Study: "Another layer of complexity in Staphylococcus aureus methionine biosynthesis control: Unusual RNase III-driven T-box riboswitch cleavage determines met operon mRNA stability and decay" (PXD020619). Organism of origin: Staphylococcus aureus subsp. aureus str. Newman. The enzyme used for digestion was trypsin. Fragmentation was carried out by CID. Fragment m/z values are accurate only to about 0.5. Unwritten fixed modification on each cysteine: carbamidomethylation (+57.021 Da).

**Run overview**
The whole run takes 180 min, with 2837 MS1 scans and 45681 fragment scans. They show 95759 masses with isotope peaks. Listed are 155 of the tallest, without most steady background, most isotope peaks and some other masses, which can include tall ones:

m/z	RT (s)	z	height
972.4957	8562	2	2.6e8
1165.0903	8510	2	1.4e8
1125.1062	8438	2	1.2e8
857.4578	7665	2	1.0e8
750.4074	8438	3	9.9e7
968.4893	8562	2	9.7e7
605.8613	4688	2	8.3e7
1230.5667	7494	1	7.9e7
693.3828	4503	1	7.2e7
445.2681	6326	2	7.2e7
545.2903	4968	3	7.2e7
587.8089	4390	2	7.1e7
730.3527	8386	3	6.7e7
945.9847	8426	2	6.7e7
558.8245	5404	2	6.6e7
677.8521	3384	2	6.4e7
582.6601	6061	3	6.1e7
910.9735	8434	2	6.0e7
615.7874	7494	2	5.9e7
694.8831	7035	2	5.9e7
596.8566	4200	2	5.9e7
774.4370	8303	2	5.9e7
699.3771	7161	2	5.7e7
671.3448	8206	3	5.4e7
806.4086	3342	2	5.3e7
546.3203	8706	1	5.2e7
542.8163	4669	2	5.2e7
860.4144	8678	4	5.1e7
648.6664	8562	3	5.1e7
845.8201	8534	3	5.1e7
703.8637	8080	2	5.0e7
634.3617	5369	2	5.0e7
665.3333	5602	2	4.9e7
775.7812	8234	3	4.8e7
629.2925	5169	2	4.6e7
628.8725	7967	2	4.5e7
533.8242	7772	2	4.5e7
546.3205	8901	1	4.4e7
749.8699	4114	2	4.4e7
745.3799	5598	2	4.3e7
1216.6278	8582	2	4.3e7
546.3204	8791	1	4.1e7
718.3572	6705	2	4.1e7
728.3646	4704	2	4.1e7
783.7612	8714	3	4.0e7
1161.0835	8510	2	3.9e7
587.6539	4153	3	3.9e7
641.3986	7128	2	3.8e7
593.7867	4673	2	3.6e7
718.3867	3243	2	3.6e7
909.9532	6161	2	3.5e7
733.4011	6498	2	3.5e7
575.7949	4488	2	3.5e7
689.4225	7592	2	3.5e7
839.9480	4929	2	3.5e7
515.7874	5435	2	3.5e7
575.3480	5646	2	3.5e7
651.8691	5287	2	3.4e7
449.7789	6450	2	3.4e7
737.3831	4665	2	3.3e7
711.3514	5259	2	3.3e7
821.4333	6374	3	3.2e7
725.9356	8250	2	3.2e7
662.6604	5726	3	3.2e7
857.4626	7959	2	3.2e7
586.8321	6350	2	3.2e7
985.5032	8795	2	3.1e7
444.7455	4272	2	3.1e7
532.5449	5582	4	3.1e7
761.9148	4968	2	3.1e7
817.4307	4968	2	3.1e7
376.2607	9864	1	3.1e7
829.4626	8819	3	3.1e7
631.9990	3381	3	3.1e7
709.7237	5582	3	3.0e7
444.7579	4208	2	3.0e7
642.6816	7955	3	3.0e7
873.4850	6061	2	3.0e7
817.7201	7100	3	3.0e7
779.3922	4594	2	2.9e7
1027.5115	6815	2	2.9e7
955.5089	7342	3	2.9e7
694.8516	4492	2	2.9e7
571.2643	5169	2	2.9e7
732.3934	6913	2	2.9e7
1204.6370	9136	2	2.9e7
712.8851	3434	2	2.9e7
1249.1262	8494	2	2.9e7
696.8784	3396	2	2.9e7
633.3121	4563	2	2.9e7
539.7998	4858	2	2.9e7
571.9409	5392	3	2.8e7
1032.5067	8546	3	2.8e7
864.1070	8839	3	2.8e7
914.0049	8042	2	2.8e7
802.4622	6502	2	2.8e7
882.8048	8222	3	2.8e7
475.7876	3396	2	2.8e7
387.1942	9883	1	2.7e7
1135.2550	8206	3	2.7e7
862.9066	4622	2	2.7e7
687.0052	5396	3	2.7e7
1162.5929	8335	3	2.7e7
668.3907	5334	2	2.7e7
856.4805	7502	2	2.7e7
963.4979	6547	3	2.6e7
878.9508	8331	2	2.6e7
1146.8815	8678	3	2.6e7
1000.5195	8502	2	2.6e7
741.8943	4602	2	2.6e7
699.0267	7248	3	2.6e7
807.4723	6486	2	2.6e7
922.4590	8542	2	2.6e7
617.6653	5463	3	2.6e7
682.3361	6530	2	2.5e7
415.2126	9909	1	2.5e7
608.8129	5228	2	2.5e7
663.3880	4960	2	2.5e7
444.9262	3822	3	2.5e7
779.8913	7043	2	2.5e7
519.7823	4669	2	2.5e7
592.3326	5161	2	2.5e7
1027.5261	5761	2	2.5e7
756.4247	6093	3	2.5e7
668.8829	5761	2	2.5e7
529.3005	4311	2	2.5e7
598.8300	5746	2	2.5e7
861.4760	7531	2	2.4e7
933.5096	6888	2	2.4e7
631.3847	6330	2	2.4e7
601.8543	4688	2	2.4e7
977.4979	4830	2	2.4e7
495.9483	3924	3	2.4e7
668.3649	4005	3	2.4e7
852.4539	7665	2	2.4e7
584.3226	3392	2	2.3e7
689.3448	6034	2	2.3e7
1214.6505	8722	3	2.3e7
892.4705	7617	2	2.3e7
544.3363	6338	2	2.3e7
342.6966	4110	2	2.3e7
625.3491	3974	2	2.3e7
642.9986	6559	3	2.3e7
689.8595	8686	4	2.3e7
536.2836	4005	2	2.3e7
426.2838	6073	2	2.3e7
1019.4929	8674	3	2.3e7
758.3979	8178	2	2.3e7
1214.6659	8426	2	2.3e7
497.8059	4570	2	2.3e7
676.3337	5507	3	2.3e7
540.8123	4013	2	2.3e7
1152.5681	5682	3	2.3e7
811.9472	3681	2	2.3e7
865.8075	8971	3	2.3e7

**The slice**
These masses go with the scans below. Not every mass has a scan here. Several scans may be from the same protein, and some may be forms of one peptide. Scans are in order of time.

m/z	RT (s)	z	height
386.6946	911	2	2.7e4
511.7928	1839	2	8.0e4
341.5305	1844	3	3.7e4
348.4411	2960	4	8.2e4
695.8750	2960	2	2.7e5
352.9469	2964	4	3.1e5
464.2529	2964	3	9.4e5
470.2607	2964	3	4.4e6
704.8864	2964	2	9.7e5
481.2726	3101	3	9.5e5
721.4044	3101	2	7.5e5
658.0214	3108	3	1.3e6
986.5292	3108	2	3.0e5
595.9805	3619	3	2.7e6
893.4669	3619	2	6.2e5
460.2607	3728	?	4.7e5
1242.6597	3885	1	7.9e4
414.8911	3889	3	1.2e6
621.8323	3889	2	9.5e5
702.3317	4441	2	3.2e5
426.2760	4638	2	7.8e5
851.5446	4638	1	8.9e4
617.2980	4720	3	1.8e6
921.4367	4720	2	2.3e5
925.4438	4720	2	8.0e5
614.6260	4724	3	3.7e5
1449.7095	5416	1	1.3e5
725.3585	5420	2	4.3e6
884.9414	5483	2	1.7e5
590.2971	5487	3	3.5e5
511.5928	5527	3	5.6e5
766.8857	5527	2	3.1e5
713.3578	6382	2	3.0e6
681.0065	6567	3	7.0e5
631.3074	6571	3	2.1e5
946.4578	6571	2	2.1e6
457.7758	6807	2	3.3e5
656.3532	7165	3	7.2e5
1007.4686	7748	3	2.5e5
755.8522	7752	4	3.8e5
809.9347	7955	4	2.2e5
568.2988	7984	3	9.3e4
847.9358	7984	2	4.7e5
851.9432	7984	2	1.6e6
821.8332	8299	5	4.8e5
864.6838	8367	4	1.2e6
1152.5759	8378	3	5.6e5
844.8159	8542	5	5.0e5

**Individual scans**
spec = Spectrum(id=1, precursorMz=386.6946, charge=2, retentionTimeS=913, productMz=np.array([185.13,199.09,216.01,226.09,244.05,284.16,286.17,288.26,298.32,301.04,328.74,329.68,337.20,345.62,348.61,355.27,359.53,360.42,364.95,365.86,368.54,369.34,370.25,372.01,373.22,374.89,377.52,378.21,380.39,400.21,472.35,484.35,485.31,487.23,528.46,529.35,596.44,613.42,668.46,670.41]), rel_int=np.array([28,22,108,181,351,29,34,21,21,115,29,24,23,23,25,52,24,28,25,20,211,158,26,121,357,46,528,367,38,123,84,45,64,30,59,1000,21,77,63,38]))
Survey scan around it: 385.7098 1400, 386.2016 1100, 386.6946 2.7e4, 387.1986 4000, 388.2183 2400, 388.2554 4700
Ion assignments:
185.13  y1 +R(+10)
286.17  y2 +T
373.22  y3 +S
472.35  y4 +V
529.35  y5 +G
244.05  b2 +NE
301.04  b3 +G
400.21  b4 +V
487.23  b5 +S
355.27  y3-H2O
226.09  b2-H2O
284.16  b3-NH3
216.01  a2
377.52  precursor-H2O^2+
Likeliest peptide: NEGVSTR(+10)
Match probability: 0.99
Source protein: Lysine--tRNA ligase (lysS, P67609)

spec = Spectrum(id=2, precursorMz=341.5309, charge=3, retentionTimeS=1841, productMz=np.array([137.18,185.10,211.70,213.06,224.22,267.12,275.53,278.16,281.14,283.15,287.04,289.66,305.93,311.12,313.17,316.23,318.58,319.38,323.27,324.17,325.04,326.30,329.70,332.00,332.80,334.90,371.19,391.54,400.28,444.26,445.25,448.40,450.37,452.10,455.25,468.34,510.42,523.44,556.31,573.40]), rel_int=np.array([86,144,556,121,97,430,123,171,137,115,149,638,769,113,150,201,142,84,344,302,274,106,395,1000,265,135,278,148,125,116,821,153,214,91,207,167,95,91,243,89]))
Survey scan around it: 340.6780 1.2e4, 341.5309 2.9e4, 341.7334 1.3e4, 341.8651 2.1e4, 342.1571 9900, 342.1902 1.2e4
Ion assignments:
185.10  y1 +R(+10)
316.23  y2 +M
445.25  y3 +E
573.40  y4 +Q
400.28  y6^2+ +II
468.34  y7^2+ +K(+8)
224.22  b2 +SK(+8)
450.37  b4 +II
289.66  b5^2+ +Q
Likeliest peptide: SK(+8)IIQEMR(+10)
Match probability: 0.99
Source protein: Lysine--tRNA ligase (lysS, P67609)

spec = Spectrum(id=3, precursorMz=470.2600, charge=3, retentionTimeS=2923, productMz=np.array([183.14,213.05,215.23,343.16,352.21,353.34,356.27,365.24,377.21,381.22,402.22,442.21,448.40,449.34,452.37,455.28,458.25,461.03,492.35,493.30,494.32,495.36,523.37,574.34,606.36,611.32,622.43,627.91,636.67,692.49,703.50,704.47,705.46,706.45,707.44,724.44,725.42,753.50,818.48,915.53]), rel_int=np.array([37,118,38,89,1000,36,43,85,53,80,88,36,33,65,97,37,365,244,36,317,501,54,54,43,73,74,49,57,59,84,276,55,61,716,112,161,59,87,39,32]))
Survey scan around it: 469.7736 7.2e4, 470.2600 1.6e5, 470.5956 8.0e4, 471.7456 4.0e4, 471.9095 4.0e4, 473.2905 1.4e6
Ion assignments:
356.27  y3 +NSK(+8)
493.30  y4 +H
606.36  y5 +I
703.50  y6 +P
352.21  y6^2+
818.48  y7 +D
915.53  y8 +P
458.25  y8^2+
381.22  b3 +R(+10)DV
494.32  b4 +L
706.45  b6 +PD
402.22  b7^2+ +P
627.91  b11^2+
449.34  y8-H2O^2+
574.34  b5-NH3
495.36  b4 13C
704.47  y6 13C
707.44  b6 13C
Likeliest peptide: R(+10)DVLPDPIHNSK(+8)
Match probability: 0.99
Source protein: Small ribosomal subunit protein uS7 (rpsG, A6QEJ8)

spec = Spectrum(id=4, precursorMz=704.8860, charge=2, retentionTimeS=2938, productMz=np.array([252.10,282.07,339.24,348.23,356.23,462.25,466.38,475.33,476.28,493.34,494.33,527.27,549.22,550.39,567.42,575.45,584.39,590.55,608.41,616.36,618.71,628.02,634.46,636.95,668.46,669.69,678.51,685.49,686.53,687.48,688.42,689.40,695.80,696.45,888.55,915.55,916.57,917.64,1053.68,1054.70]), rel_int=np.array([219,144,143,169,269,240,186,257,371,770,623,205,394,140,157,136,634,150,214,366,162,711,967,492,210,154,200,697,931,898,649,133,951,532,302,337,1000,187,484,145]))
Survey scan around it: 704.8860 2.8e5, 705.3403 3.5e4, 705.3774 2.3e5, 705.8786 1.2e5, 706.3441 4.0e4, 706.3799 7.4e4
The same neutral mass as scan 3, in a different charge state and at about the same time. The peaks in common include scan 3's b11^2+, y3, y4 and y8.
Ion assignments:
356.23  y3 +NSK(+8)
493.34  y4 +H
915.55  y8
282.07  b2 +R(+10)D
916.57  b8
1053.68  b9 +H
584.39  b10^2+ +N
628.02  b11^2+ +S
339.24  y3-NH3
475.33  y4-H2O
466.38  a4
476.28  b4-H2O or y4-NH3
695.80  precursor-H2O^2+
917.64  b8 13C
1054.70  b9 13C
Likeliest peptide: R(+10)DVLPDPIHNSK(+8)
Match probability: 0.99
Source protein: Small ribosomal subunit protein uS7 (rpsG, A6QEJ8)

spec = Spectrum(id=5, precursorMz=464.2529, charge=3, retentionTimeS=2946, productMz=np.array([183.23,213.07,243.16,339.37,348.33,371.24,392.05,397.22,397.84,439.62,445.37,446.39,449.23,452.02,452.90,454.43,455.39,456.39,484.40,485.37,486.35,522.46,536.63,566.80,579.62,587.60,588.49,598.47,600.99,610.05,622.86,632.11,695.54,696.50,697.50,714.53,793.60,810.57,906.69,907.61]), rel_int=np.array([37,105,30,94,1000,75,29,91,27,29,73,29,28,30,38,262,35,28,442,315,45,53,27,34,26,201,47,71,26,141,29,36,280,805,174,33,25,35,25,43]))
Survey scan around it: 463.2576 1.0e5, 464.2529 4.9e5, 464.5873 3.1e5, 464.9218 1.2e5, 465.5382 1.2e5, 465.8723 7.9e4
Ion assignments:
348.33  y3 +NSK
485.37  y4 +H
598.47  y5 +I
695.54  y6 +P
810.57  y7 +D
907.61  y8 +P
371.24  b3 +RDV
484.40  b4 +L
696.50  b6 +PD
793.60  b7 +P
906.69  b8 +I
522.46  b9^2+ +H
579.62  b10^2+ +N
622.86  b11^2+ +S
339.37  y6-H2O^2+
486.35  y4 13C
697.50  b6 13C
Likeliest peptide: RDVLPDPIHNSK
Match probability: 0.99
Source protein: Small ribosomal subunit protein uS7 (rpsG, A6QEJ8)

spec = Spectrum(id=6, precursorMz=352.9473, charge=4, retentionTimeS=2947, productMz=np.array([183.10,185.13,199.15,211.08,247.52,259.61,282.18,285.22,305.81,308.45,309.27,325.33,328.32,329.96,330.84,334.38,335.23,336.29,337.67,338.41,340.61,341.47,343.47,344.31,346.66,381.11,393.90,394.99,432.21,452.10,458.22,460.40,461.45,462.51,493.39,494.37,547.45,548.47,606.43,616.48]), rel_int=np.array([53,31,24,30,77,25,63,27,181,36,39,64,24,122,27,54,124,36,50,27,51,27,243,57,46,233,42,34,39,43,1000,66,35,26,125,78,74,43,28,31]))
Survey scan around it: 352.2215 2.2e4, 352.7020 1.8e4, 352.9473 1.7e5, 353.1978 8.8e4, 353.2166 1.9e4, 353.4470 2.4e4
Same neutral mass as scan 3, in a different charge state and at about the same time. Recurring here: that scan's b3, y4, y5 and y8^2+.
Ion assignments:
493.39  y4
606.43  y5 +I
458.22  y8^2+ +PDP
282.18  b2 +R(+10)D
381.11  b3 +V
343.47  y6-H2O^2+ or y9^3+
Likeliest peptide: R(+10)DVLPDPIHNSK(+8)
Match probability: 0.55
Source protein: Small ribosomal subunit protein uS7 (rpsG, A6QEJ8), if the peptide is right

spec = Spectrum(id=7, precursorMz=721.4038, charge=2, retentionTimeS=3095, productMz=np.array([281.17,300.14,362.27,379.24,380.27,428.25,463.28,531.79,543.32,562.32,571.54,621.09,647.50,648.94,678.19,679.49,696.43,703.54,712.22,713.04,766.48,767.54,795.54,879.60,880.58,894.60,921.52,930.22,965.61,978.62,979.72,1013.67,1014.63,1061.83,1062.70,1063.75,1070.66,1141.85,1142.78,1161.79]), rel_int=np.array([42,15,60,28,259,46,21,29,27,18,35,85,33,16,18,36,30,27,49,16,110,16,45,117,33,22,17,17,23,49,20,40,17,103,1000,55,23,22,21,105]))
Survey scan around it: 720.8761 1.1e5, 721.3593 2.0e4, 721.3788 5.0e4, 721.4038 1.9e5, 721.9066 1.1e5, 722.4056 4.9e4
Ion assignments:
696.43  y6
795.54  y7 +V
894.60  y8 +V
965.61  y9 +A
1062.70  y10 +P
531.79  y10^2+
1161.79  y11 +V
281.17  b3 +SGK(+8)
380.27  b4 +V
647.50  b7 +PAV
679.49  y6-NH3
362.27  b4-H2O
1063.75  y10 13C
Likeliest peptide: SGK(+8)VPAVVYGYGTK(+8)
Match probability: 0.99
Source protein: Large ribosomal subunit protein bL25 (rplY, Q99WA2)

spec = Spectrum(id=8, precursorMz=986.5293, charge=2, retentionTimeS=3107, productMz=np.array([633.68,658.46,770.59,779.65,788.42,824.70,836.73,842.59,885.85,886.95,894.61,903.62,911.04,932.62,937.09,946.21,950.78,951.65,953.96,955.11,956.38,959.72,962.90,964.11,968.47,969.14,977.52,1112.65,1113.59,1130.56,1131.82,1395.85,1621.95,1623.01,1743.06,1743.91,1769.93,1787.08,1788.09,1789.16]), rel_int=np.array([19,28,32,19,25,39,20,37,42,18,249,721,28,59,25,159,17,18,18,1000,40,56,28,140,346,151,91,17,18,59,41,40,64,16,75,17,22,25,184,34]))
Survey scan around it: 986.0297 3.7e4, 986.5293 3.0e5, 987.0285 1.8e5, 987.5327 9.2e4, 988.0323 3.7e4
Ion assignments:
842.59  y6
937.09  y16^2+
1130.56  b11
1395.85  b13 +VR(+10)
1621.95  b15 +PE
1788.09  b16 +R(+10)
894.61  b16^2+
824.70  y6-H2O
770.59  y12-H2O^2+
788.42  b8-NH3
1112.65  b11-H2O
1113.59  b11-NH3
1769.93  b16-H2O
977.52  precursor-H2O^2+
1623.01  b15 13C
1789.16  b16 13C
Likeliest peptide: VGGSNYQVPVEVR(+10)PER(+10)R(+10)
Match probability: 0.99
Source protein: Small ribosomal subunit protein uS7 (rpsG, A6QEJ8)

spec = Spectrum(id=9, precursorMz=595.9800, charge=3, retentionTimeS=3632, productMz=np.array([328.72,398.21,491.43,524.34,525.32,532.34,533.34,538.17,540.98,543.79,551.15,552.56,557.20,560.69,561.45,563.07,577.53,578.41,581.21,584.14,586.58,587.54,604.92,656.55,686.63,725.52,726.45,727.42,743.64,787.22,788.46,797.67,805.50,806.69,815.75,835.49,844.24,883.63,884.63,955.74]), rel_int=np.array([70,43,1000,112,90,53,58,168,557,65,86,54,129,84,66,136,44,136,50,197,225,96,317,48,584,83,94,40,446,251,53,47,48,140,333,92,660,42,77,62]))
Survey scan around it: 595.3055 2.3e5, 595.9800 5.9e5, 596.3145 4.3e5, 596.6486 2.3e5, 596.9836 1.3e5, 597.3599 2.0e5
Ion assignments:
656.55  y5
884.63  y7 +VE
491.43  y8^2+ +P
540.98  y9^2+ +V
604.92  y10^2+ +Q
686.63  y11^2+ +Y
743.64  y12^2+ +N
787.22  y13^2+ +S
815.75  y14^2+ +G
844.24  y15^2+ +G
563.07  y15^3+
578.41  b6
805.50  b8 +QV
797.67  b15-H2O^2+
806.69  b15^2+ or y14-H2O^2+
Likeliest peptide: VGGSNYQVPVEVRPER
Match probability: 0.99
Source protein: Small ribosomal subunit protein uS7 (rpsG, A6QEJ8)

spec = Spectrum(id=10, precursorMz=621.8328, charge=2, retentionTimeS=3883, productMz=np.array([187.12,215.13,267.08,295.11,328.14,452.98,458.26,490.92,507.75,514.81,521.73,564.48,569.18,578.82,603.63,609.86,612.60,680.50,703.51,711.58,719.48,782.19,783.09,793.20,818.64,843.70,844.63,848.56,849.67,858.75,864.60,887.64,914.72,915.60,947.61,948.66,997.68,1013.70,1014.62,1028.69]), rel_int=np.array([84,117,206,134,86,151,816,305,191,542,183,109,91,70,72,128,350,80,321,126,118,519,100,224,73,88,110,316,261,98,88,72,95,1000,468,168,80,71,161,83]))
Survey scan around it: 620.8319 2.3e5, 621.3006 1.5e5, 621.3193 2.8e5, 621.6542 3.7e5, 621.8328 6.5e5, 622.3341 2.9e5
Compared with scan 3, this peptide measures about 166.11 Da lighter. Recurring here: that scan's y6, y7, y8 and y8^2+. Shifted by that mass: that scan's b3 to 215.13 (b2 here), b4 to 328.14 (b3 here).
Ion assignments:
703.51  y6
818.64  y7 +D
915.60  y8 +P
458.26  y8^2+
1028.69  y9 +L
514.81  y9^2+
564.48  y10^2+ +V
215.13  b2 +DV
328.14  b3 +L
887.64  b8
187.12  a2
612.60  precursor-H2O^2+
Likeliest peptide: DVLPDPIHNSK(+8)
Match probability: 0.99
Source protein: Small ribosomal subunit protein uS7 (rpsG, A6QEJ8)

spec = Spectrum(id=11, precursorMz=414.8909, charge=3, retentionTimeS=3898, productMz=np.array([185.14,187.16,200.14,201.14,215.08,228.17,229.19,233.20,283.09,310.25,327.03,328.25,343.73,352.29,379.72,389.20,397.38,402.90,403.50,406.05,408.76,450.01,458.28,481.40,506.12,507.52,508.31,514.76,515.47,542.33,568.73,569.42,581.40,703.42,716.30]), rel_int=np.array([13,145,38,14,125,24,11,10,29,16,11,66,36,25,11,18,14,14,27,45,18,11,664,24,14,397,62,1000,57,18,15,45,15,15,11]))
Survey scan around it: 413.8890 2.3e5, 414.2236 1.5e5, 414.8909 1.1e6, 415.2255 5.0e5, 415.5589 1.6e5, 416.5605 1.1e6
Same neutral mass as scan 10, at another charge and at about the same time. Recurring here: that scan's b2, b3, y8^2+ and y9^2+.
Ion assignments:
352.29  y6^2+
458.28  y8^2+ +PD
514.76  y9^2+ +L
215.08  b2 +DV
328.25  b3 +L
187.16  a2
Likeliest peptide: DVLPDPIHNSK(+8)
Match probability: 0.70
Source protein: Small ribosomal subunit protein uS7 (rpsG, A6QEJ8), if the peptide is right

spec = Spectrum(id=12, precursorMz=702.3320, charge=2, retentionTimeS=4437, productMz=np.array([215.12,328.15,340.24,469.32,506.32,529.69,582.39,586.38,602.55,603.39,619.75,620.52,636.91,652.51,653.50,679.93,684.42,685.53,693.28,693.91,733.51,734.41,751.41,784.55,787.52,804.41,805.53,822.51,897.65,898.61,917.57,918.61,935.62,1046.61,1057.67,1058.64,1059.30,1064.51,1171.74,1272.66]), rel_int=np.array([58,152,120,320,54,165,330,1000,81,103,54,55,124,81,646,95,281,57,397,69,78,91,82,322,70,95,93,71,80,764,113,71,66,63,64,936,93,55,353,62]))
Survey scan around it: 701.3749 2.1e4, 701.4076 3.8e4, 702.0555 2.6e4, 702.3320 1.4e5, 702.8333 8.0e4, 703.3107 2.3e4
Ion assignments:
340.24  y4
469.32  y5 +E
582.39  y6 +I
653.50  y7 +A
784.55  y8 +M
898.61  y9 +N
1058.64  y10 +C
529.69  y10^2+
1171.74  y11 +I
586.38  y11^2+
1272.66  y12 +T
636.91  y12^2+
506.32  b4
620.52  b5 +N
751.41  b6 +M
822.51  b7 +A
935.62  b8 +I
1064.51  b9 +E
215.12  b2-H2O
328.15  b3-H2O
603.39  b5-NH3
733.51  b6-H2O
734.41  b6-NH3
804.41  b7-H2O
917.57  b8-H2O
1046.61  b9-H2O
693.28  precursor-H2O^2+
Likeliest peptide: MTICNMAIEGGAK(+8)
Match probability: 0.99
Source protein: 3-isopropylmalate dehydratase large subunit (leuC, A6QIQ5)

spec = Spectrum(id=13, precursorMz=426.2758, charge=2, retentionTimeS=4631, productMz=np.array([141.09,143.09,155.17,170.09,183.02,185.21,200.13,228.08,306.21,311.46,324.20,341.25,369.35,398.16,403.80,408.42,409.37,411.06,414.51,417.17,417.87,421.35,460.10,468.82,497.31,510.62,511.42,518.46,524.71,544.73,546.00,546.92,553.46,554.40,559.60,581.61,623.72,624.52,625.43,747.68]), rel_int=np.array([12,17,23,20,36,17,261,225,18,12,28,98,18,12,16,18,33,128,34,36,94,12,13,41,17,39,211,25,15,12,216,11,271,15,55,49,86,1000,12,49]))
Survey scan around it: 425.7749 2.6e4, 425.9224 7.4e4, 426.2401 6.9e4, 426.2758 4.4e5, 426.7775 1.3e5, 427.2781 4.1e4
Ion assignments:
155.17  y1 +K(+8)
511.42  y5
624.52  y6 +L
228.08  b2 +NI
200.13  a2
341.25  y3 or b3
625.43  y6 13C
Likeliest peptide: NILGLSVK(+8)
Match probability: 0.99
Source protein: Bleomycin resistance protein (NWMN_2420, A0A0H3KF41)

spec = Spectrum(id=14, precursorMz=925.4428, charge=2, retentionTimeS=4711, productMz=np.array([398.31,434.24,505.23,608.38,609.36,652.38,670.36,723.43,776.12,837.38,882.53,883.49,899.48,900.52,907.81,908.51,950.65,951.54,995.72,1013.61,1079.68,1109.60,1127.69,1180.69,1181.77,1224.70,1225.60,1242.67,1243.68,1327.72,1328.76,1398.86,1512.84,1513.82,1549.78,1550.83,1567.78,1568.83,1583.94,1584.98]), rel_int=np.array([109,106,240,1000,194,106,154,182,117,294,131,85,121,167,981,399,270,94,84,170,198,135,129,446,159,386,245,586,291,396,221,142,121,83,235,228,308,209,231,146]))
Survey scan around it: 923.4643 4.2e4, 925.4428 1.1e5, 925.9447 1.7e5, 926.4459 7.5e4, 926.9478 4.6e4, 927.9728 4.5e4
Ion assignments:
398.31  y3 +DQK(+8)
608.38  y5 +PI
723.43  y6 +D
837.38  y7 +N
950.65  y8 +L
1079.68  y9 +E
1180.69  y10 +T
1327.72  y11 +F
1398.86  y12 +A
1512.84  y13 +N
1583.94  y14 +A
670.36  b6
900.52  b8 +TE
1013.61  b9 +L
1127.69  b10 +N
1242.67  b11 +D
1567.78  b14 +PID
434.24  b4-H2O
505.23  b5-H2O
652.38  b6-H2O
882.53  b8-H2O
1109.60  b10-H2O
1224.70  b11-H2O
1549.78  b14-H2O
609.36  y5 13C
951.54  y8 13C
1181.77  y10 13C
1243.68  b11 13C
1328.76  y11 13C
1513.82  y13 13C
1550.83  b14-H2O 13C
1568.83  b14 13C
1584.98  y14 13C
Likeliest peptide: EHANAFTELNDPIDQK(+8)
Match probability: 0.99
Source protein: Lysine--tRNA ligase (lysS, P67609)

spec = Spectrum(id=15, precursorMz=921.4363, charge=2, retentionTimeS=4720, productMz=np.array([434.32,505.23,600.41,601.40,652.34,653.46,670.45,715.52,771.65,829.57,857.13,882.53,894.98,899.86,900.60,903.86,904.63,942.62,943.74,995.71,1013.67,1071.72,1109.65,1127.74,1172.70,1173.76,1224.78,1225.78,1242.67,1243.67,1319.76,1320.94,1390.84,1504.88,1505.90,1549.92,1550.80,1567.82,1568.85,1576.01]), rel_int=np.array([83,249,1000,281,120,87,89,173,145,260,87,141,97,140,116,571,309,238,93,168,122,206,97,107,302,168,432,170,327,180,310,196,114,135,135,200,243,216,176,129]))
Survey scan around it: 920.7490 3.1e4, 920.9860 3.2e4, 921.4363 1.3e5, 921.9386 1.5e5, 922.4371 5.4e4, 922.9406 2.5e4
Compared with scan 14, this peptide measures about 8.01 Da lighter. Shared peaks include that scan's b6, b8, b9, b10, b11 and b14. Shifted by that mass: scan 14's y5 to 600.41, y6 to 715.52, y7 to 829.57, y8 to 942.62, y9 to 1071.72.
Ion assignments:
600.41  y5
715.52  y6 +D
829.57  y7 +N
942.62  y8 +L
1071.72  y9 +E
1172.70  y10 +T
1319.76  y11 +F
1390.84  y12 +A
1504.88  y13 +N
1576.01  y14 +A
857.13  y15^2+ +H
670.45  b6
771.65  b7 +T
900.60  b8 +E
1013.67  b9 +L
1127.74  b10 +N
1242.67  b11 +D
1567.82  b14 +PID
434.32  b4-H2O
505.23  b5-H2O
652.34  b6-H2O
882.53  b8-H2O
1109.65  b10-H2O
1550.80  b14-NH3
601.40  y5 13C
943.74  y8 13C
1173.76  y10 13C
1243.67  b11 13C
1320.94  y11 13C
1505.90  y13 13C
1568.85  b14 13C
Likeliest peptide: EHANAFTELNDPIDQK
Match probability: 0.99
Source protein: Lysine--tRNA ligase (lysS, P67609)

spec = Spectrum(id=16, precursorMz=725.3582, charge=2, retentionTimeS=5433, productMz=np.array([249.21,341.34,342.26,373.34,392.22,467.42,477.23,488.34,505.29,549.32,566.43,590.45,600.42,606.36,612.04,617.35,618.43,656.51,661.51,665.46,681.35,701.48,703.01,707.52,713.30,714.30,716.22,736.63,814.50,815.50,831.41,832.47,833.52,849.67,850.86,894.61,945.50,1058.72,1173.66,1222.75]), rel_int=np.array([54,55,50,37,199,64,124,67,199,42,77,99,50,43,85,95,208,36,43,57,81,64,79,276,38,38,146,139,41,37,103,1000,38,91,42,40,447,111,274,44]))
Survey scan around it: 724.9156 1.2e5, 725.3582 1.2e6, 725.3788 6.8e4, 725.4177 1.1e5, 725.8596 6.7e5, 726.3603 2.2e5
Ion assignments:
373.34  y3 +STR(+10)
488.34  y4 +D
617.35  y5 +E
832.47  y7 +TN
945.50  y8 +I
1058.72  y9 +L
1173.66  y10 +D
392.22  b3 +YLD
505.29  b4 +L
618.43  b5 +I
833.52  b7 +TN
713.30  y6-H2O
714.30  y6-NH3
814.50  y7-H2O
600.42  b5-H2O
701.48  b6-H2O
249.21  a2
477.23  a4
590.45  a5
716.22  precursor-H2O^2+
Likeliest peptide: YLDLITNEDSTR(+10)
Match probability: 0.99
Source protein: Lysine--tRNA ligase (lysS, P67609)

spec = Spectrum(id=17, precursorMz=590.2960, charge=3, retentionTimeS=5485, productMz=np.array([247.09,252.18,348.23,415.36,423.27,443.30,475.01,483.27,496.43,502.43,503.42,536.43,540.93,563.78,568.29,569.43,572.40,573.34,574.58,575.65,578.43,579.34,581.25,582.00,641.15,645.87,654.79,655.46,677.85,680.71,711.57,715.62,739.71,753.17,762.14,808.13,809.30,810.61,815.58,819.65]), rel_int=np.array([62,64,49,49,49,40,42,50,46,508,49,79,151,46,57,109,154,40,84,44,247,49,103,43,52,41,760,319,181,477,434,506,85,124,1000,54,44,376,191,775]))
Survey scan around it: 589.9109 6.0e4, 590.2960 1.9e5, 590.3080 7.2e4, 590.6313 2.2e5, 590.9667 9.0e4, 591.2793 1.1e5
Ion assignments:
423.27  y3 +THR(+10)
536.43  y4 +L
483.27  y8^2+
540.93  y9^2+ +D
654.79  y11^2+ +EV
711.57  y12^2+ +L
762.14  y13^2+ +T
819.65  y14^2+ +D
247.09  b2 +MD
348.23  b3 +T
581.25  y10-H2O^2+
753.17  y13-H2O^2+
572.40  b5-H2O
715.62  b13-H2O^2+
573.34  b5-H2O 13C
Likeliest peptide: MDTLEVDSQTLLTHR(+10)
Match probability: 0.99
Source protein: Bleomycin resistance protein (NWMN_2420, A0A0H3KF41)

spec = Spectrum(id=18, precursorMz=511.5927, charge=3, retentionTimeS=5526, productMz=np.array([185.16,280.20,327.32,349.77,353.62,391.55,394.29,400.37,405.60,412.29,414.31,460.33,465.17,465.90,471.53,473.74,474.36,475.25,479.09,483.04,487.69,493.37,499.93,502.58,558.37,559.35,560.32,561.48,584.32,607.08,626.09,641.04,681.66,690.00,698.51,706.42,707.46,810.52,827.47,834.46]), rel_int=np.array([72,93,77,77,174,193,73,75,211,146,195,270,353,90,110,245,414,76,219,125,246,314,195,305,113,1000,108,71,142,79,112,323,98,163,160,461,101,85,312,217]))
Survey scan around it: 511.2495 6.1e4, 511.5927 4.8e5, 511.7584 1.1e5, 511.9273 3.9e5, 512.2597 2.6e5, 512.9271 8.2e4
Ion assignments:
412.29  y3 +EQK(+8)
559.35  y4 +F
280.20  y4^2+
706.42  y5 +F
584.32  b5
698.51  b6 +N
349.77  b6^2+
827.47  b7 +E
414.31  b7^2+
487.69  b8^2+ +F
626.09  b10^2+ +FE
690.00  b11^2+ +Q
394.29  y3-H2O
560.32  y4 13C
707.46  y5 13C
Likeliest peptide: YGHILNEFFEQK(+8)
Match probability: 0.99
Source protein: Lysine--tRNA ligase (lysS, P67609)

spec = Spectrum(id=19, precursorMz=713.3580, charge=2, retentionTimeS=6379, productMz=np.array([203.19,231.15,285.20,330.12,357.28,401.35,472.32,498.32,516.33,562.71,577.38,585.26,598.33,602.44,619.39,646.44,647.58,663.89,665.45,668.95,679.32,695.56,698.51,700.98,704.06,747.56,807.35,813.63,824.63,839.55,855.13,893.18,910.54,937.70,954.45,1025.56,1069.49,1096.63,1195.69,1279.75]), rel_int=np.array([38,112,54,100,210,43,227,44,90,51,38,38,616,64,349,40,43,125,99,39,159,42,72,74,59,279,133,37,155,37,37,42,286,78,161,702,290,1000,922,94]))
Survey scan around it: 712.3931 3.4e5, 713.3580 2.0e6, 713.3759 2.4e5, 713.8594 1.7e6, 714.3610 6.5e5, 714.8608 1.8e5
Ion assignments:
357.28  y3 +PLK
472.32  y4 +D
619.39  y5 +F
747.56  y6 +Q
910.54  y7 +Y
1025.56  y8 +D
1096.63  y9 +A
1195.69  y10 +V
598.33  y10^2+
663.89  y11^2+ +M
231.15  b2 +VM
330.12  b3 +V
401.35  b4 +A
516.33  b5 +D
679.32  b6 +Y
807.35  b7 +Q
954.45  b8 +F
1069.49  b9 +D
1279.75  b11 +PL
602.44  y5-NH3
498.32  b5-H2O
203.19  a2
Likeliest peptide: VMVADYQFDPLK
Match probability: 0.99
Source protein: Large ribosomal subunit protein bL25 (rplY, Q99WA2)

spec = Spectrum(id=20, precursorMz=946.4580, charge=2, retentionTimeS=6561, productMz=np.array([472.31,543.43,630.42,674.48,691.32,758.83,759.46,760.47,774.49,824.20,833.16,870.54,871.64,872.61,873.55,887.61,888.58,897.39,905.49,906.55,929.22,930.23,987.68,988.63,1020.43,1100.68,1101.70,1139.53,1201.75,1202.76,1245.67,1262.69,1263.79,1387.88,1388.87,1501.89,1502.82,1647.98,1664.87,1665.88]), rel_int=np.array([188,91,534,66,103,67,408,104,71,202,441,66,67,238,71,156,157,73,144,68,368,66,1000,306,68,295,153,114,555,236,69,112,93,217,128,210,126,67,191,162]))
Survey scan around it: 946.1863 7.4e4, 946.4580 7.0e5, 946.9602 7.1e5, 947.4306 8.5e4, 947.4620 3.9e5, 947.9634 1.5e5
Ion assignments:
472.31  y3 +WTR(+10)
543.43  y4 +A
630.42  y5 +S
759.46  y6 +E
872.61  y7 +L
987.68  y8 +D
1100.68  y9 +I
1201.75  y10 +T
1387.88  y12 +GE
1501.89  y13 +N
1664.87  y14 +Y
833.16  y14^2+
691.32  b6
905.49  b8 +TI
1020.43  b9 +D
1262.69  b11 +LE
1647.98  y14-NH3
824.20  y14-H2O^2+
674.48  b6-NH3
774.49  b7-H2O
887.61  b8-H2O
1245.67  b11-NH3
760.47  y6 13C
873.55  y7 13C
906.55  b8 13C
988.63  y8 13C
1101.70  y9 13C
1202.76  y10 13C
1263.79  b11 13C
1388.87  y12 13C
1502.82  y13 13C
1665.88  y14 13C
Likeliest peptide: VQYNGETIDLESAWTR(+10)
Match probability: 0.99
Source protein: Lysine--tRNA ligase (lysS, P67609)

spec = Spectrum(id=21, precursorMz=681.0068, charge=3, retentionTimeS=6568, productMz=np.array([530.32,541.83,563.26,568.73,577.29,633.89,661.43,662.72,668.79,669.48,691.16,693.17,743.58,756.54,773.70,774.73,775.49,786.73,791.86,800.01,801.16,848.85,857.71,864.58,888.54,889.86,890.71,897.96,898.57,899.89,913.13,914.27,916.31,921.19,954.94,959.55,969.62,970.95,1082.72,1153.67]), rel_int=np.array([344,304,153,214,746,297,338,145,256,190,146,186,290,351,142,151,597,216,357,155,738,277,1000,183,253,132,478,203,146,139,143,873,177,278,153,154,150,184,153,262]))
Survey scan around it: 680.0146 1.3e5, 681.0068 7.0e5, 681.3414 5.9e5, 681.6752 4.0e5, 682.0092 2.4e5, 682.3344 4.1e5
Ion assignments:
530.32  y4
661.43  y5 +M
775.49  y6 +N
888.54  y7 +I
959.55  y8 +A
969.62  b8
1082.72  b9 +L
541.83  b9^2+
1153.67  b10 +A
633.89  b11^2+ +I
691.16  b12^2+ +N
756.54  b13^2+ +M
800.01  b14^2+ +S
864.58  b15^2+ +E
Likeliest peptide: NQITHIDFLAINMSEER(+10)
Match probability: 0.99
Source protein: Large ribosomal subunit protein bL25 (rplY, Q99WA2)

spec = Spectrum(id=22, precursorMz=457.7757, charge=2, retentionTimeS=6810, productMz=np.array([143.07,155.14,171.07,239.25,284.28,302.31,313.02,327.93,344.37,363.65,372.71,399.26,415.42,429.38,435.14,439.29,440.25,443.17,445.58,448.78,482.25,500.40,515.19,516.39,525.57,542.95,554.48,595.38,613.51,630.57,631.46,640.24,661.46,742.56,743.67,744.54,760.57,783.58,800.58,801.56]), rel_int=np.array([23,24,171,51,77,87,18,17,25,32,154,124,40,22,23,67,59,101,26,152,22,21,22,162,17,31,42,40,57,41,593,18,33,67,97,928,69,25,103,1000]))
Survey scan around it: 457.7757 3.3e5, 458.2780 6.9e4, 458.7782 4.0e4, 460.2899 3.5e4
Ion assignments:
155.14  y1 +K(+8)
302.31  y2 +F
415.42  y3 +I
516.39  y4 +T
631.46  y5 +D
744.54  y6 +L
372.71  y6^2+
801.56  y7 +G
171.07  b2 +LG
399.26  b4 +LD
500.40  b5 +T
760.57  b7 +IF
783.58  y7-H2O
595.38  b6-H2O
742.56  b7-H2O
448.78  precursor-H2O^2+
Likeliest peptide: LGLDTIFK(+8)
Match probability: 0.99
Source protein: 3-isopropylmalate dehydratase large subunit (leuC, A6QIQ5)

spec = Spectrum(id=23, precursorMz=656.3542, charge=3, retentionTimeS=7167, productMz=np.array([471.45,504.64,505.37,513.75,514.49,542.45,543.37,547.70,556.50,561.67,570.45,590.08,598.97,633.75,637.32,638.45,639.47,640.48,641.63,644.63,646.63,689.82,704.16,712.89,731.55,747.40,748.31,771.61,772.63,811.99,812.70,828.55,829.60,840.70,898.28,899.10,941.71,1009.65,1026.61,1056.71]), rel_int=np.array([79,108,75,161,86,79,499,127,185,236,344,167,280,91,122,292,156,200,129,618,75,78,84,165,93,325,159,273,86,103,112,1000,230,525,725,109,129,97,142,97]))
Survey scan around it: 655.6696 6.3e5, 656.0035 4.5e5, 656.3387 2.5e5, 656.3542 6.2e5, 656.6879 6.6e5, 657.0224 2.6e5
Ion assignments:
543.37  y5
771.61  y7 +ID
828.55  y8 +G
941.71  y9 +L
471.45  y9^2+
1056.71  y10 +D
1026.61  b8
513.75  b8^2+
570.45  b9^2+ +L
598.97  b10^2+ +G
712.89  b12^2+ +ID
640.48  y6-H2O
590.08  b10-H2O^2+
646.63  b11-H2O^2+
704.16  b12-H2O^2+
898.28  b16-H2O^2+
731.55  y13^2+ or b6-NH3
772.63  y7 13C
829.60  y8 13C
Likeliest peptide: QK(+8)LQELYDLGIDPFGSK(+8)
Match probability: 0.90
Source protein: Lysine--tRNA ligase (lysS, P67609)

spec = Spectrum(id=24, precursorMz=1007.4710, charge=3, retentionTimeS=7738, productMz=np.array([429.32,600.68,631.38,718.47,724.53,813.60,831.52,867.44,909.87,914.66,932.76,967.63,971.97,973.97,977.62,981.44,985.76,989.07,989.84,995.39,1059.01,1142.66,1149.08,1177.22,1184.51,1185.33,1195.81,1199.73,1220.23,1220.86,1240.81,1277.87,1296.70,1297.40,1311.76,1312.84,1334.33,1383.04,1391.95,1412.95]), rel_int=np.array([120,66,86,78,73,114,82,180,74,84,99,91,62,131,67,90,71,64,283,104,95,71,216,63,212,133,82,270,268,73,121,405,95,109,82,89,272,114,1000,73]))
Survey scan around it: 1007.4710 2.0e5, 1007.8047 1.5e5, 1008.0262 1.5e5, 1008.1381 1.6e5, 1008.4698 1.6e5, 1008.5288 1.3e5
Ion assignments:
429.32  y3 +FPR(+10)
631.38  y5 +SD
867.44  y7 +HV
995.39  y8 +Q
1142.66  y9 +F
1199.73  y10 +G
600.68  y10^2+
1312.84  y11 +L
1149.08  y18^2+
1184.51  y19^2+ +A
1220.23  y20^2+ +A
1277.87  y21^2+ +D
1334.33  y22^2+ +L
1391.95  y23^2+ +D
973.97  y24^3+ +H
724.53  b7
1195.81  b20^2+
1296.70  b22^2+ +SD
977.62  y8-H2O
914.66  y15-H2O^2+
Likeliest peptide: THDLDAAYQCYIEQLGFQHVSDFPR(+10)
Match probability: 0.99
Source protein: Bleomycin resistance protein (NWMN_2420, A0A0H3KF41)

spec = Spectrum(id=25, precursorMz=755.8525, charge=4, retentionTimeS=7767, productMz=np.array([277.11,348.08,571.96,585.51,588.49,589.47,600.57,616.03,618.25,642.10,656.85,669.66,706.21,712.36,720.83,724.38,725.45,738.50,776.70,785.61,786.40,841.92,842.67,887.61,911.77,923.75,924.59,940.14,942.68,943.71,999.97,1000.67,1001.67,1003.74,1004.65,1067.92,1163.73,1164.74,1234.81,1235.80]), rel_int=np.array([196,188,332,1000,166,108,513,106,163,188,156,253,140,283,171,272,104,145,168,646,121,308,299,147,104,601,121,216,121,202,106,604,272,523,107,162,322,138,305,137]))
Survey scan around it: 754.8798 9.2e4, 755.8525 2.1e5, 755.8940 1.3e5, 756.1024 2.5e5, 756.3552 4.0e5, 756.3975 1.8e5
Ion assignments:
571.96  y9^2+
600.57  y10^2+ +G
656.85  y11^2+ +L
720.83  y12^2+ +Q
785.61  y13^2+ +E
841.92  y14^2+ +I
923.75  y15^2+ +Y
616.03  y15^3+
1003.74  y16^2+ +C
1067.92  y17^2+ +Q
724.38  b7
887.61  b8 +Y
588.49  b10^2+ +QC
911.77  b15^2+
940.14  b16^2+ +G
669.66  y16^3+ or b11^2+
706.21  b7-H2O or y17-H2O^3+
725.45  b7 13C
Likeliest peptide: THDLDAAYQCYIEQLGFQHVSDFPR(+10)
Match probability: 0.90
Source protein: Bleomycin resistance protein (NWMN_2420, A0A0H3KF41)

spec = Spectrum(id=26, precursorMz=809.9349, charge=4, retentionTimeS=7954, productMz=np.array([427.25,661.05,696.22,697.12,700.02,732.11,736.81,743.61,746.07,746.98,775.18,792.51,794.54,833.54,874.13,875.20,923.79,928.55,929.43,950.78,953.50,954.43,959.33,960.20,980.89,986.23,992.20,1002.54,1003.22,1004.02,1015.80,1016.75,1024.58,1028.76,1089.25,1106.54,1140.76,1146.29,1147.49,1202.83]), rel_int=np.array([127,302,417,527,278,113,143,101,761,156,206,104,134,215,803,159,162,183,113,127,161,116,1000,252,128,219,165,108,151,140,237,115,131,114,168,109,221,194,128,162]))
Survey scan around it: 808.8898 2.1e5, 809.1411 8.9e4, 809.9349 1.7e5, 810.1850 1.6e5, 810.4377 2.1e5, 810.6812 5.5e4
Ion assignments:
833.54  y7
661.05  y11^2+
775.18  y13^2+ +ID
874.13  y15^2+ +PT
923.79  y16^2+ +V
980.89  y17^2+ +N
700.02  y18^3+ +H
1106.54  y19^2+ +D
992.20  y26^3+
1024.58  y27^3+ +P
1140.76  b10
696.22  b12^2+ +HN
746.07  b13^2+ +V
959.33  b17^2+
1015.80  b18^2+ +I
1089.25  b19^2+ +F
1146.29  b20^2+ +N
1202.83  b21^2+ +I
928.55  y8-H2O
794.54  b14^2+ or b7-NH3
929.43  y8-H2O 13C
Likeliest peptide: R(+10)PDLTFATLDHNVPTIDIFNIK(+8)DEIANK(+8)
Match probability: 0.99
Source protein: 3-isopropylmalate dehydratase large subunit (leuC, A6QIQ5)

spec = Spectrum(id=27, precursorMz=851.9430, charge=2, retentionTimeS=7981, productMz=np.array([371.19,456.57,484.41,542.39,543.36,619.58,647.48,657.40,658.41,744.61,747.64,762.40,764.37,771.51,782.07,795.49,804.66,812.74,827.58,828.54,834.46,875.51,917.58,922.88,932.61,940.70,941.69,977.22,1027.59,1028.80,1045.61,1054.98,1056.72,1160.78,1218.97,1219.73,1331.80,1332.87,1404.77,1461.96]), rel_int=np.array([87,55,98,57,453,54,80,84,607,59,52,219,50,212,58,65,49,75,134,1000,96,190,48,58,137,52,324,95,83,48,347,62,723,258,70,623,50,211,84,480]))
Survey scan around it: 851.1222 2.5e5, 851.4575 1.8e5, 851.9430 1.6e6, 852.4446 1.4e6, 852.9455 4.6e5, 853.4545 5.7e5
Against scan 23, the neutral mass is about 264.17 Da lighter. Recurring here: that scan's y5, y7, y8, y9 and y10. Moved by the same mass: scan 23's b8 to 762.40 (b6 here).
Ion assignments:
543.36  y5
658.41  y6 +D
771.51  y7 +I
828.54  y8 +G
941.69  y9 +L
1056.72  y10 +D
1219.73  y11 +Y
1332.87  y12 +L
1461.96  y13 +E
795.49  y14^2+ +Q
371.19  b3 +LQE
484.41  b4 +L
647.48  b5 +Y
762.40  b6 +D
875.51  b7 +L
932.61  b8 +G
1045.61  b9 +I
1160.78  b10 +D
1404.77  b12 +PF
744.61  b6-H2O
1027.59  b9-H2O
456.57  a4
619.58  a5
Likeliest peptide: LQELYDLGIDPFGSK(+8)
Match probability: 0.99
Source protein: Lysine--tRNA ligase (lysS, P67609)

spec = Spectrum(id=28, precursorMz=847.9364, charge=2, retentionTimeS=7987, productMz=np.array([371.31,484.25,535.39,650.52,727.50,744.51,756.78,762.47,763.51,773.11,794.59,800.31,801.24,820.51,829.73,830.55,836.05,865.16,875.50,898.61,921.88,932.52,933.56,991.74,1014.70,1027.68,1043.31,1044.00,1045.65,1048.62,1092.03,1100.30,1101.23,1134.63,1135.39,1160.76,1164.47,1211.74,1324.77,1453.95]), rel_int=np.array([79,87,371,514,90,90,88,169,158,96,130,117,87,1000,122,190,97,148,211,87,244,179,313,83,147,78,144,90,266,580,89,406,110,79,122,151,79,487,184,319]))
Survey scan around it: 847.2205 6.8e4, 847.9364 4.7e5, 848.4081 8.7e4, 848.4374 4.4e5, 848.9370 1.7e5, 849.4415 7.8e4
Relative to scan 27, the neutral mass is about 8.01 Da lighter. The peaks in common include scan 27's b3, b4, b6, b7, b8, b9 and b10. Moved by the same mass: that scan's y5 to 535.39, y6 to 650.52, y7 to 763.51, y8 to 820.51, y9 to 933.56.
Ion assignments:
535.39  y5
650.52  y6 +D
763.51  y7 +I
820.51  y8 +G
933.56  y9 +L
1048.62  y10 +D
1211.74  y11 +Y
1324.77  y12 +L
1453.95  y13 +E
727.50  y13^2+
371.31  b3 +LQE
484.25  b4 +L
762.47  b6 +YD
875.50  b7 +L
932.52  b8 +G
1045.65  b9 +I
1160.76  b10 +D
744.51  b6-H2O
1027.68  b9-H2O
Likeliest peptide: LQELYDLGIDPFGSK
Match probability: 0.99
Source protein: Lysine--tRNA ligase (lysS, P67609)

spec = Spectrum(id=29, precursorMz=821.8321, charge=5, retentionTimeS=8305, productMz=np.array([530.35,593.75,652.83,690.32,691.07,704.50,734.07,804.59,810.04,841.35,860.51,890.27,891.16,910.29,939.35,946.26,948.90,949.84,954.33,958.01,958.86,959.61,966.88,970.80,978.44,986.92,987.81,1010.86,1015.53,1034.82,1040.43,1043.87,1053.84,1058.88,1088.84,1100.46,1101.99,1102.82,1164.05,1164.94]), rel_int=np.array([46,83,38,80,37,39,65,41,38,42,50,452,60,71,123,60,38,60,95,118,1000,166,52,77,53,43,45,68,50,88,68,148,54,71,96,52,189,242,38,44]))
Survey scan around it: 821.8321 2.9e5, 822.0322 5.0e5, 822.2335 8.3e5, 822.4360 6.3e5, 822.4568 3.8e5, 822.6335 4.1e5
Ion assignments:
890.27  y16^2+
954.33  y17^2+ +Q
1043.87  b17^2+
1164.05  b19^2+ +IQ
690.32  b11^2+ or b17-H2O^3+
Likeliest peptide: YGHILNEFFEQK(+8)VEETLIQPTFIYGHPTEISPLAK(+8)
Match probability: 0.60
Source protein: Lysine--tRNA ligase (lysS, P67609), if the peptide is right

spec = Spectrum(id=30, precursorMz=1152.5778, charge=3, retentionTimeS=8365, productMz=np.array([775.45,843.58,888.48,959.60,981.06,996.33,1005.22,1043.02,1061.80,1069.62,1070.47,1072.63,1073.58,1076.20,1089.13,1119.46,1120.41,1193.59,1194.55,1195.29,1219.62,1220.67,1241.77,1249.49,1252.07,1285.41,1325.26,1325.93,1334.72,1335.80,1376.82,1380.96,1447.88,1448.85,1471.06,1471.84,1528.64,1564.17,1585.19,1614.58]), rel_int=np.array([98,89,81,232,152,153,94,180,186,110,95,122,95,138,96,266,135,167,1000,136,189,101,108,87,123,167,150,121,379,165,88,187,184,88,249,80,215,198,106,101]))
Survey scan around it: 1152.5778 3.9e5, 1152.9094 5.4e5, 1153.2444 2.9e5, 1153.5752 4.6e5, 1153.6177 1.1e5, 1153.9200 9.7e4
Against scan 21, this peptide measures about 1414.71 Da heavier. Shared peaks include scan 21's y6, y7 and y8. Shifted by that mass, divided by the ion's charge: that scan's b9^2+ to 1249.49 (b21^2+ here).
Ion assignments:
775.45  y6
888.48  y7 +I
959.60  y8 +A
1072.63  y9 +L
1219.62  y10 +F
1334.72  y11 +D
1447.88  y12 +I
843.58  y14^2+ +TH
1089.13  y18^2+
1194.55  y20^2+ +PL
1252.07  y21^2+ +D
1325.26  y22^2+ +F
1471.06  y24^2+ +YQ
981.06  y24^3+
1528.64  y25^2+ +D
1564.17  y26^2+ +A
1076.20  y27^3+ +V
1069.62  b9
1005.22  b17^2+
1061.80  b18^2+ +I
1119.46  b19^2+ +D
1249.49  b21^2+ +FL
996.33  b17-H2O^2+
1070.47  b9 13C
1073.58  y9 13C
1220.67  y10 13C
1335.80  y11 13C
1448.85  y12 13C
Likeliest peptide: VMVADYQFDPLK(+8)NQITHIDFLAINMSEER(+10)
Match probability: 0.99
Source protein: Large ribosomal subunit protein bL25 (rplY, Q99WA2)

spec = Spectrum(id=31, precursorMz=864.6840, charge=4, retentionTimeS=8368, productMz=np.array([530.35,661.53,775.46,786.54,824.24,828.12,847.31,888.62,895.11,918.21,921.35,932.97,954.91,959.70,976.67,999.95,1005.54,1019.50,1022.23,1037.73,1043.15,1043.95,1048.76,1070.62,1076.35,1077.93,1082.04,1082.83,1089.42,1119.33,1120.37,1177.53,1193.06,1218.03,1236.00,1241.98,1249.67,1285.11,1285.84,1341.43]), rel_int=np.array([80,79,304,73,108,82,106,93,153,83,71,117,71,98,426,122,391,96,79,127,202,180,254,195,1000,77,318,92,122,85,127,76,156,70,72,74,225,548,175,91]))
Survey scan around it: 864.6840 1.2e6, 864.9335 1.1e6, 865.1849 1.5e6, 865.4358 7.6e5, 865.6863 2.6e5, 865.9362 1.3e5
Same neutral mass as scan 30, at another charge and at about the same time. The peaks in common include scan 30's b19^2+, y6, y7, y8, y18^2+ and y27^3+.
Ion assignments:
530.35  y4
775.46  y6 +NM
888.62  y7 +I
959.70  y8 +A
1089.42  y18^2+
1019.50  y25^3+
1043.15  y26^3+ +A
1076.35  y27^3+ +V
1119.33  b19^2+
1193.06  b20^2+ +F
1285.11  b22^2+ +LA
1341.43  b23^2+ +I
932.97  b24^3+ +N
Likeliest peptide: VMVADYQFDPLK(+8)NQITHIDFLAINMSEER(+10)
Match probability: 0.90
Source protein: Large ribosomal subunit protein bL25 (rplY, Q99WA2)

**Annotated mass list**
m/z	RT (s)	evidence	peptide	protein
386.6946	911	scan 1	NEGVSTR(+10)	lysS
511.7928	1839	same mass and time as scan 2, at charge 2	SK(+8)IIQEMR(+10)	lysS
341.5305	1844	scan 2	SK(+8)IIQEMR(+10)	lysS
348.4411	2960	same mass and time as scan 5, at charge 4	RDVLPDPIHNSK	rpsG
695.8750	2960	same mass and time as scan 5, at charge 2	RDVLPDPIHNSK	rpsG
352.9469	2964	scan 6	R(+10)DVLPDPIHNSK(+8) (uncertain)	rpsG, if the peptide is right
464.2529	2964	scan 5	RDVLPDPIHNSK	rpsG
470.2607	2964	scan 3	R(+10)DVLPDPIHNSK(+8)	rpsG
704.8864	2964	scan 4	R(+10)DVLPDPIHNSK(+8)	rpsG
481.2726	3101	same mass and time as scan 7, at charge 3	SGK(+8)VPAVVYGYGTK(+8)	rplY
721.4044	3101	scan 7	SGK(+8)VPAVVYGYGTK(+8)	rplY
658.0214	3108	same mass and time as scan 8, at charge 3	VGGSNYQVPVEVR(+10)PER(+10)R(+10)	rpsG
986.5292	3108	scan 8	VGGSNYQVPVEVR(+10)PER(+10)R(+10)	rpsG
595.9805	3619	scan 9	VGGSNYQVPVEVRPER	rpsG
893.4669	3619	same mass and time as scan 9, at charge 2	VGGSNYQVPVEVRPER	rpsG
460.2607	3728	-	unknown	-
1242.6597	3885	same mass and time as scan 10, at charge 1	DVLPDPIHNSK(+8)	rpsG
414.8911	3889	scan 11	DVLPDPIHNSK(+8) (uncertain)	rpsG, if the peptide is right
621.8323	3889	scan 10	DVLPDPIHNSK(+8)	rpsG
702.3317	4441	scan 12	MTICNMAIEGGAK(+8)	leuC
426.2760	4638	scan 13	NILGLSVK(+8)	Bleomycin resistance protein (A0A0H3KF41)
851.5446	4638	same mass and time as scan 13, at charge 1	NILGLSVK(+8)	Bleomycin resistance protein (A0A0H3KF41)
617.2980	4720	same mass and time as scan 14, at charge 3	EHANAFTELNDPIDQK(+8)	lysS
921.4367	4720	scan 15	EHANAFTELNDPIDQK	lysS
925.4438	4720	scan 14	EHANAFTELNDPIDQK(+8)	lysS
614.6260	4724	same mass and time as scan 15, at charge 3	EHANAFTELNDPIDQK	lysS
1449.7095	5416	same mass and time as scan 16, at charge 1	YLDLITNEDSTR(+10)	lysS
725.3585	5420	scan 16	YLDLITNEDSTR(+10)	lysS
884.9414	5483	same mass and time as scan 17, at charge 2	MDTLEVDSQTLLTHR(+10)	Bleomycin resistance protein (A0A0H3KF41)
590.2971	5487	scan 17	MDTLEVDSQTLLTHR(+10)	Bleomycin resistance protein (A0A0H3KF41)
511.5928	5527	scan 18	YGHILNEFFEQK(+8)	lysS
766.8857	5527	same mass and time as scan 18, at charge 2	YGHILNEFFEQK(+8)	lysS
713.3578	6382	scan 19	VMVADYQFDPLK	rplY
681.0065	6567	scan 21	NQITHIDFLAINMSEER(+10)	rplY
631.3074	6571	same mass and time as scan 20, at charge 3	VQYNGETIDLESAWTR(+10)	lysS
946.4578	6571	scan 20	VQYNGETIDLESAWTR(+10)	lysS
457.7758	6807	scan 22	LGLDTIFK(+8)	leuC
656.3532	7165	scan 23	QK(+8)LQELYDLGIDPFGSK(+8)	lysS
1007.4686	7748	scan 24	THDLDAAYQCYIEQLGFQHVSDFPR(+10)	Bleomycin resistance protein (A0A0H3KF41)
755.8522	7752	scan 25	THDLDAAYQCYIEQLGFQHVSDFPR(+10)	Bleomycin resistance protein (A0A0H3KF41)
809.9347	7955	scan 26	R(+10)PDLTFATLDHNVPTIDIFNIK(+8)DEIANK(+8)	leuC
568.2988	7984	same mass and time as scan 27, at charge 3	LQELYDLGIDPFGSK(+8)	lysS
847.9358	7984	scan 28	LQELYDLGIDPFGSK	lysS
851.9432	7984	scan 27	LQELYDLGIDPFGSK(+8)	lysS
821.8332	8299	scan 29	YGHILNEFFEQK(+8)VEETLIQPTFIYGHPTEISPLAK(+8) (uncertain)	lysS, if the peptide is right
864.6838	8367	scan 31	VMVADYQFDPLK(+8)NQITHIDFLAINMSEER(+10)	rplY
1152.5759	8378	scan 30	VMVADYQFDPLK(+8)NQITHIDFLAINMSEER(+10)	rplY
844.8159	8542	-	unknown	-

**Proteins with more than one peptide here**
- Scans 1, 2, 14, 15, 16, 18, 20, 23, 27 and 28: 8 peptides of Lysine--tRNA ligase (lysS, P67609). These scans cover residues 14-30, 163-174, 180-187, 256-262, 303-318, 359-370 and 413-428 of its 495 residues. Scan 29 may belong here too.
- Scans 3, 4, 5, 8, 9 and 10: 4 peptides of Small ribosomal subunit protein uS7 (rpsG, A6QEJ8). These scans cover residues 10-21 and 80-96 of its 156 residues. Scans 6 and 11 may belong here too.
- Scans 7, 19, 21, 30 and 31: 4 peptides of Large ribosomal subunit protein bL25 (rplY, Q99WA2). These scans cover residues 24-37 and 72-100 of its 217 residues.
- Scans 12, 22 and 26: 3 peptides of 3-isopropylmalate dehydratase large subunit (leuC, A6QIQ5). These scans cover residues 53-80, 216-228 and 378-385 of its 456 residues.
- Scans 13, 17, 24 and 25: 3 peptides of Bleomycin resistance protein (NWMN_2420, A0A0H3KF41). These scans cover residues 30-37, 141-155 and 176-200 of its 268 residues.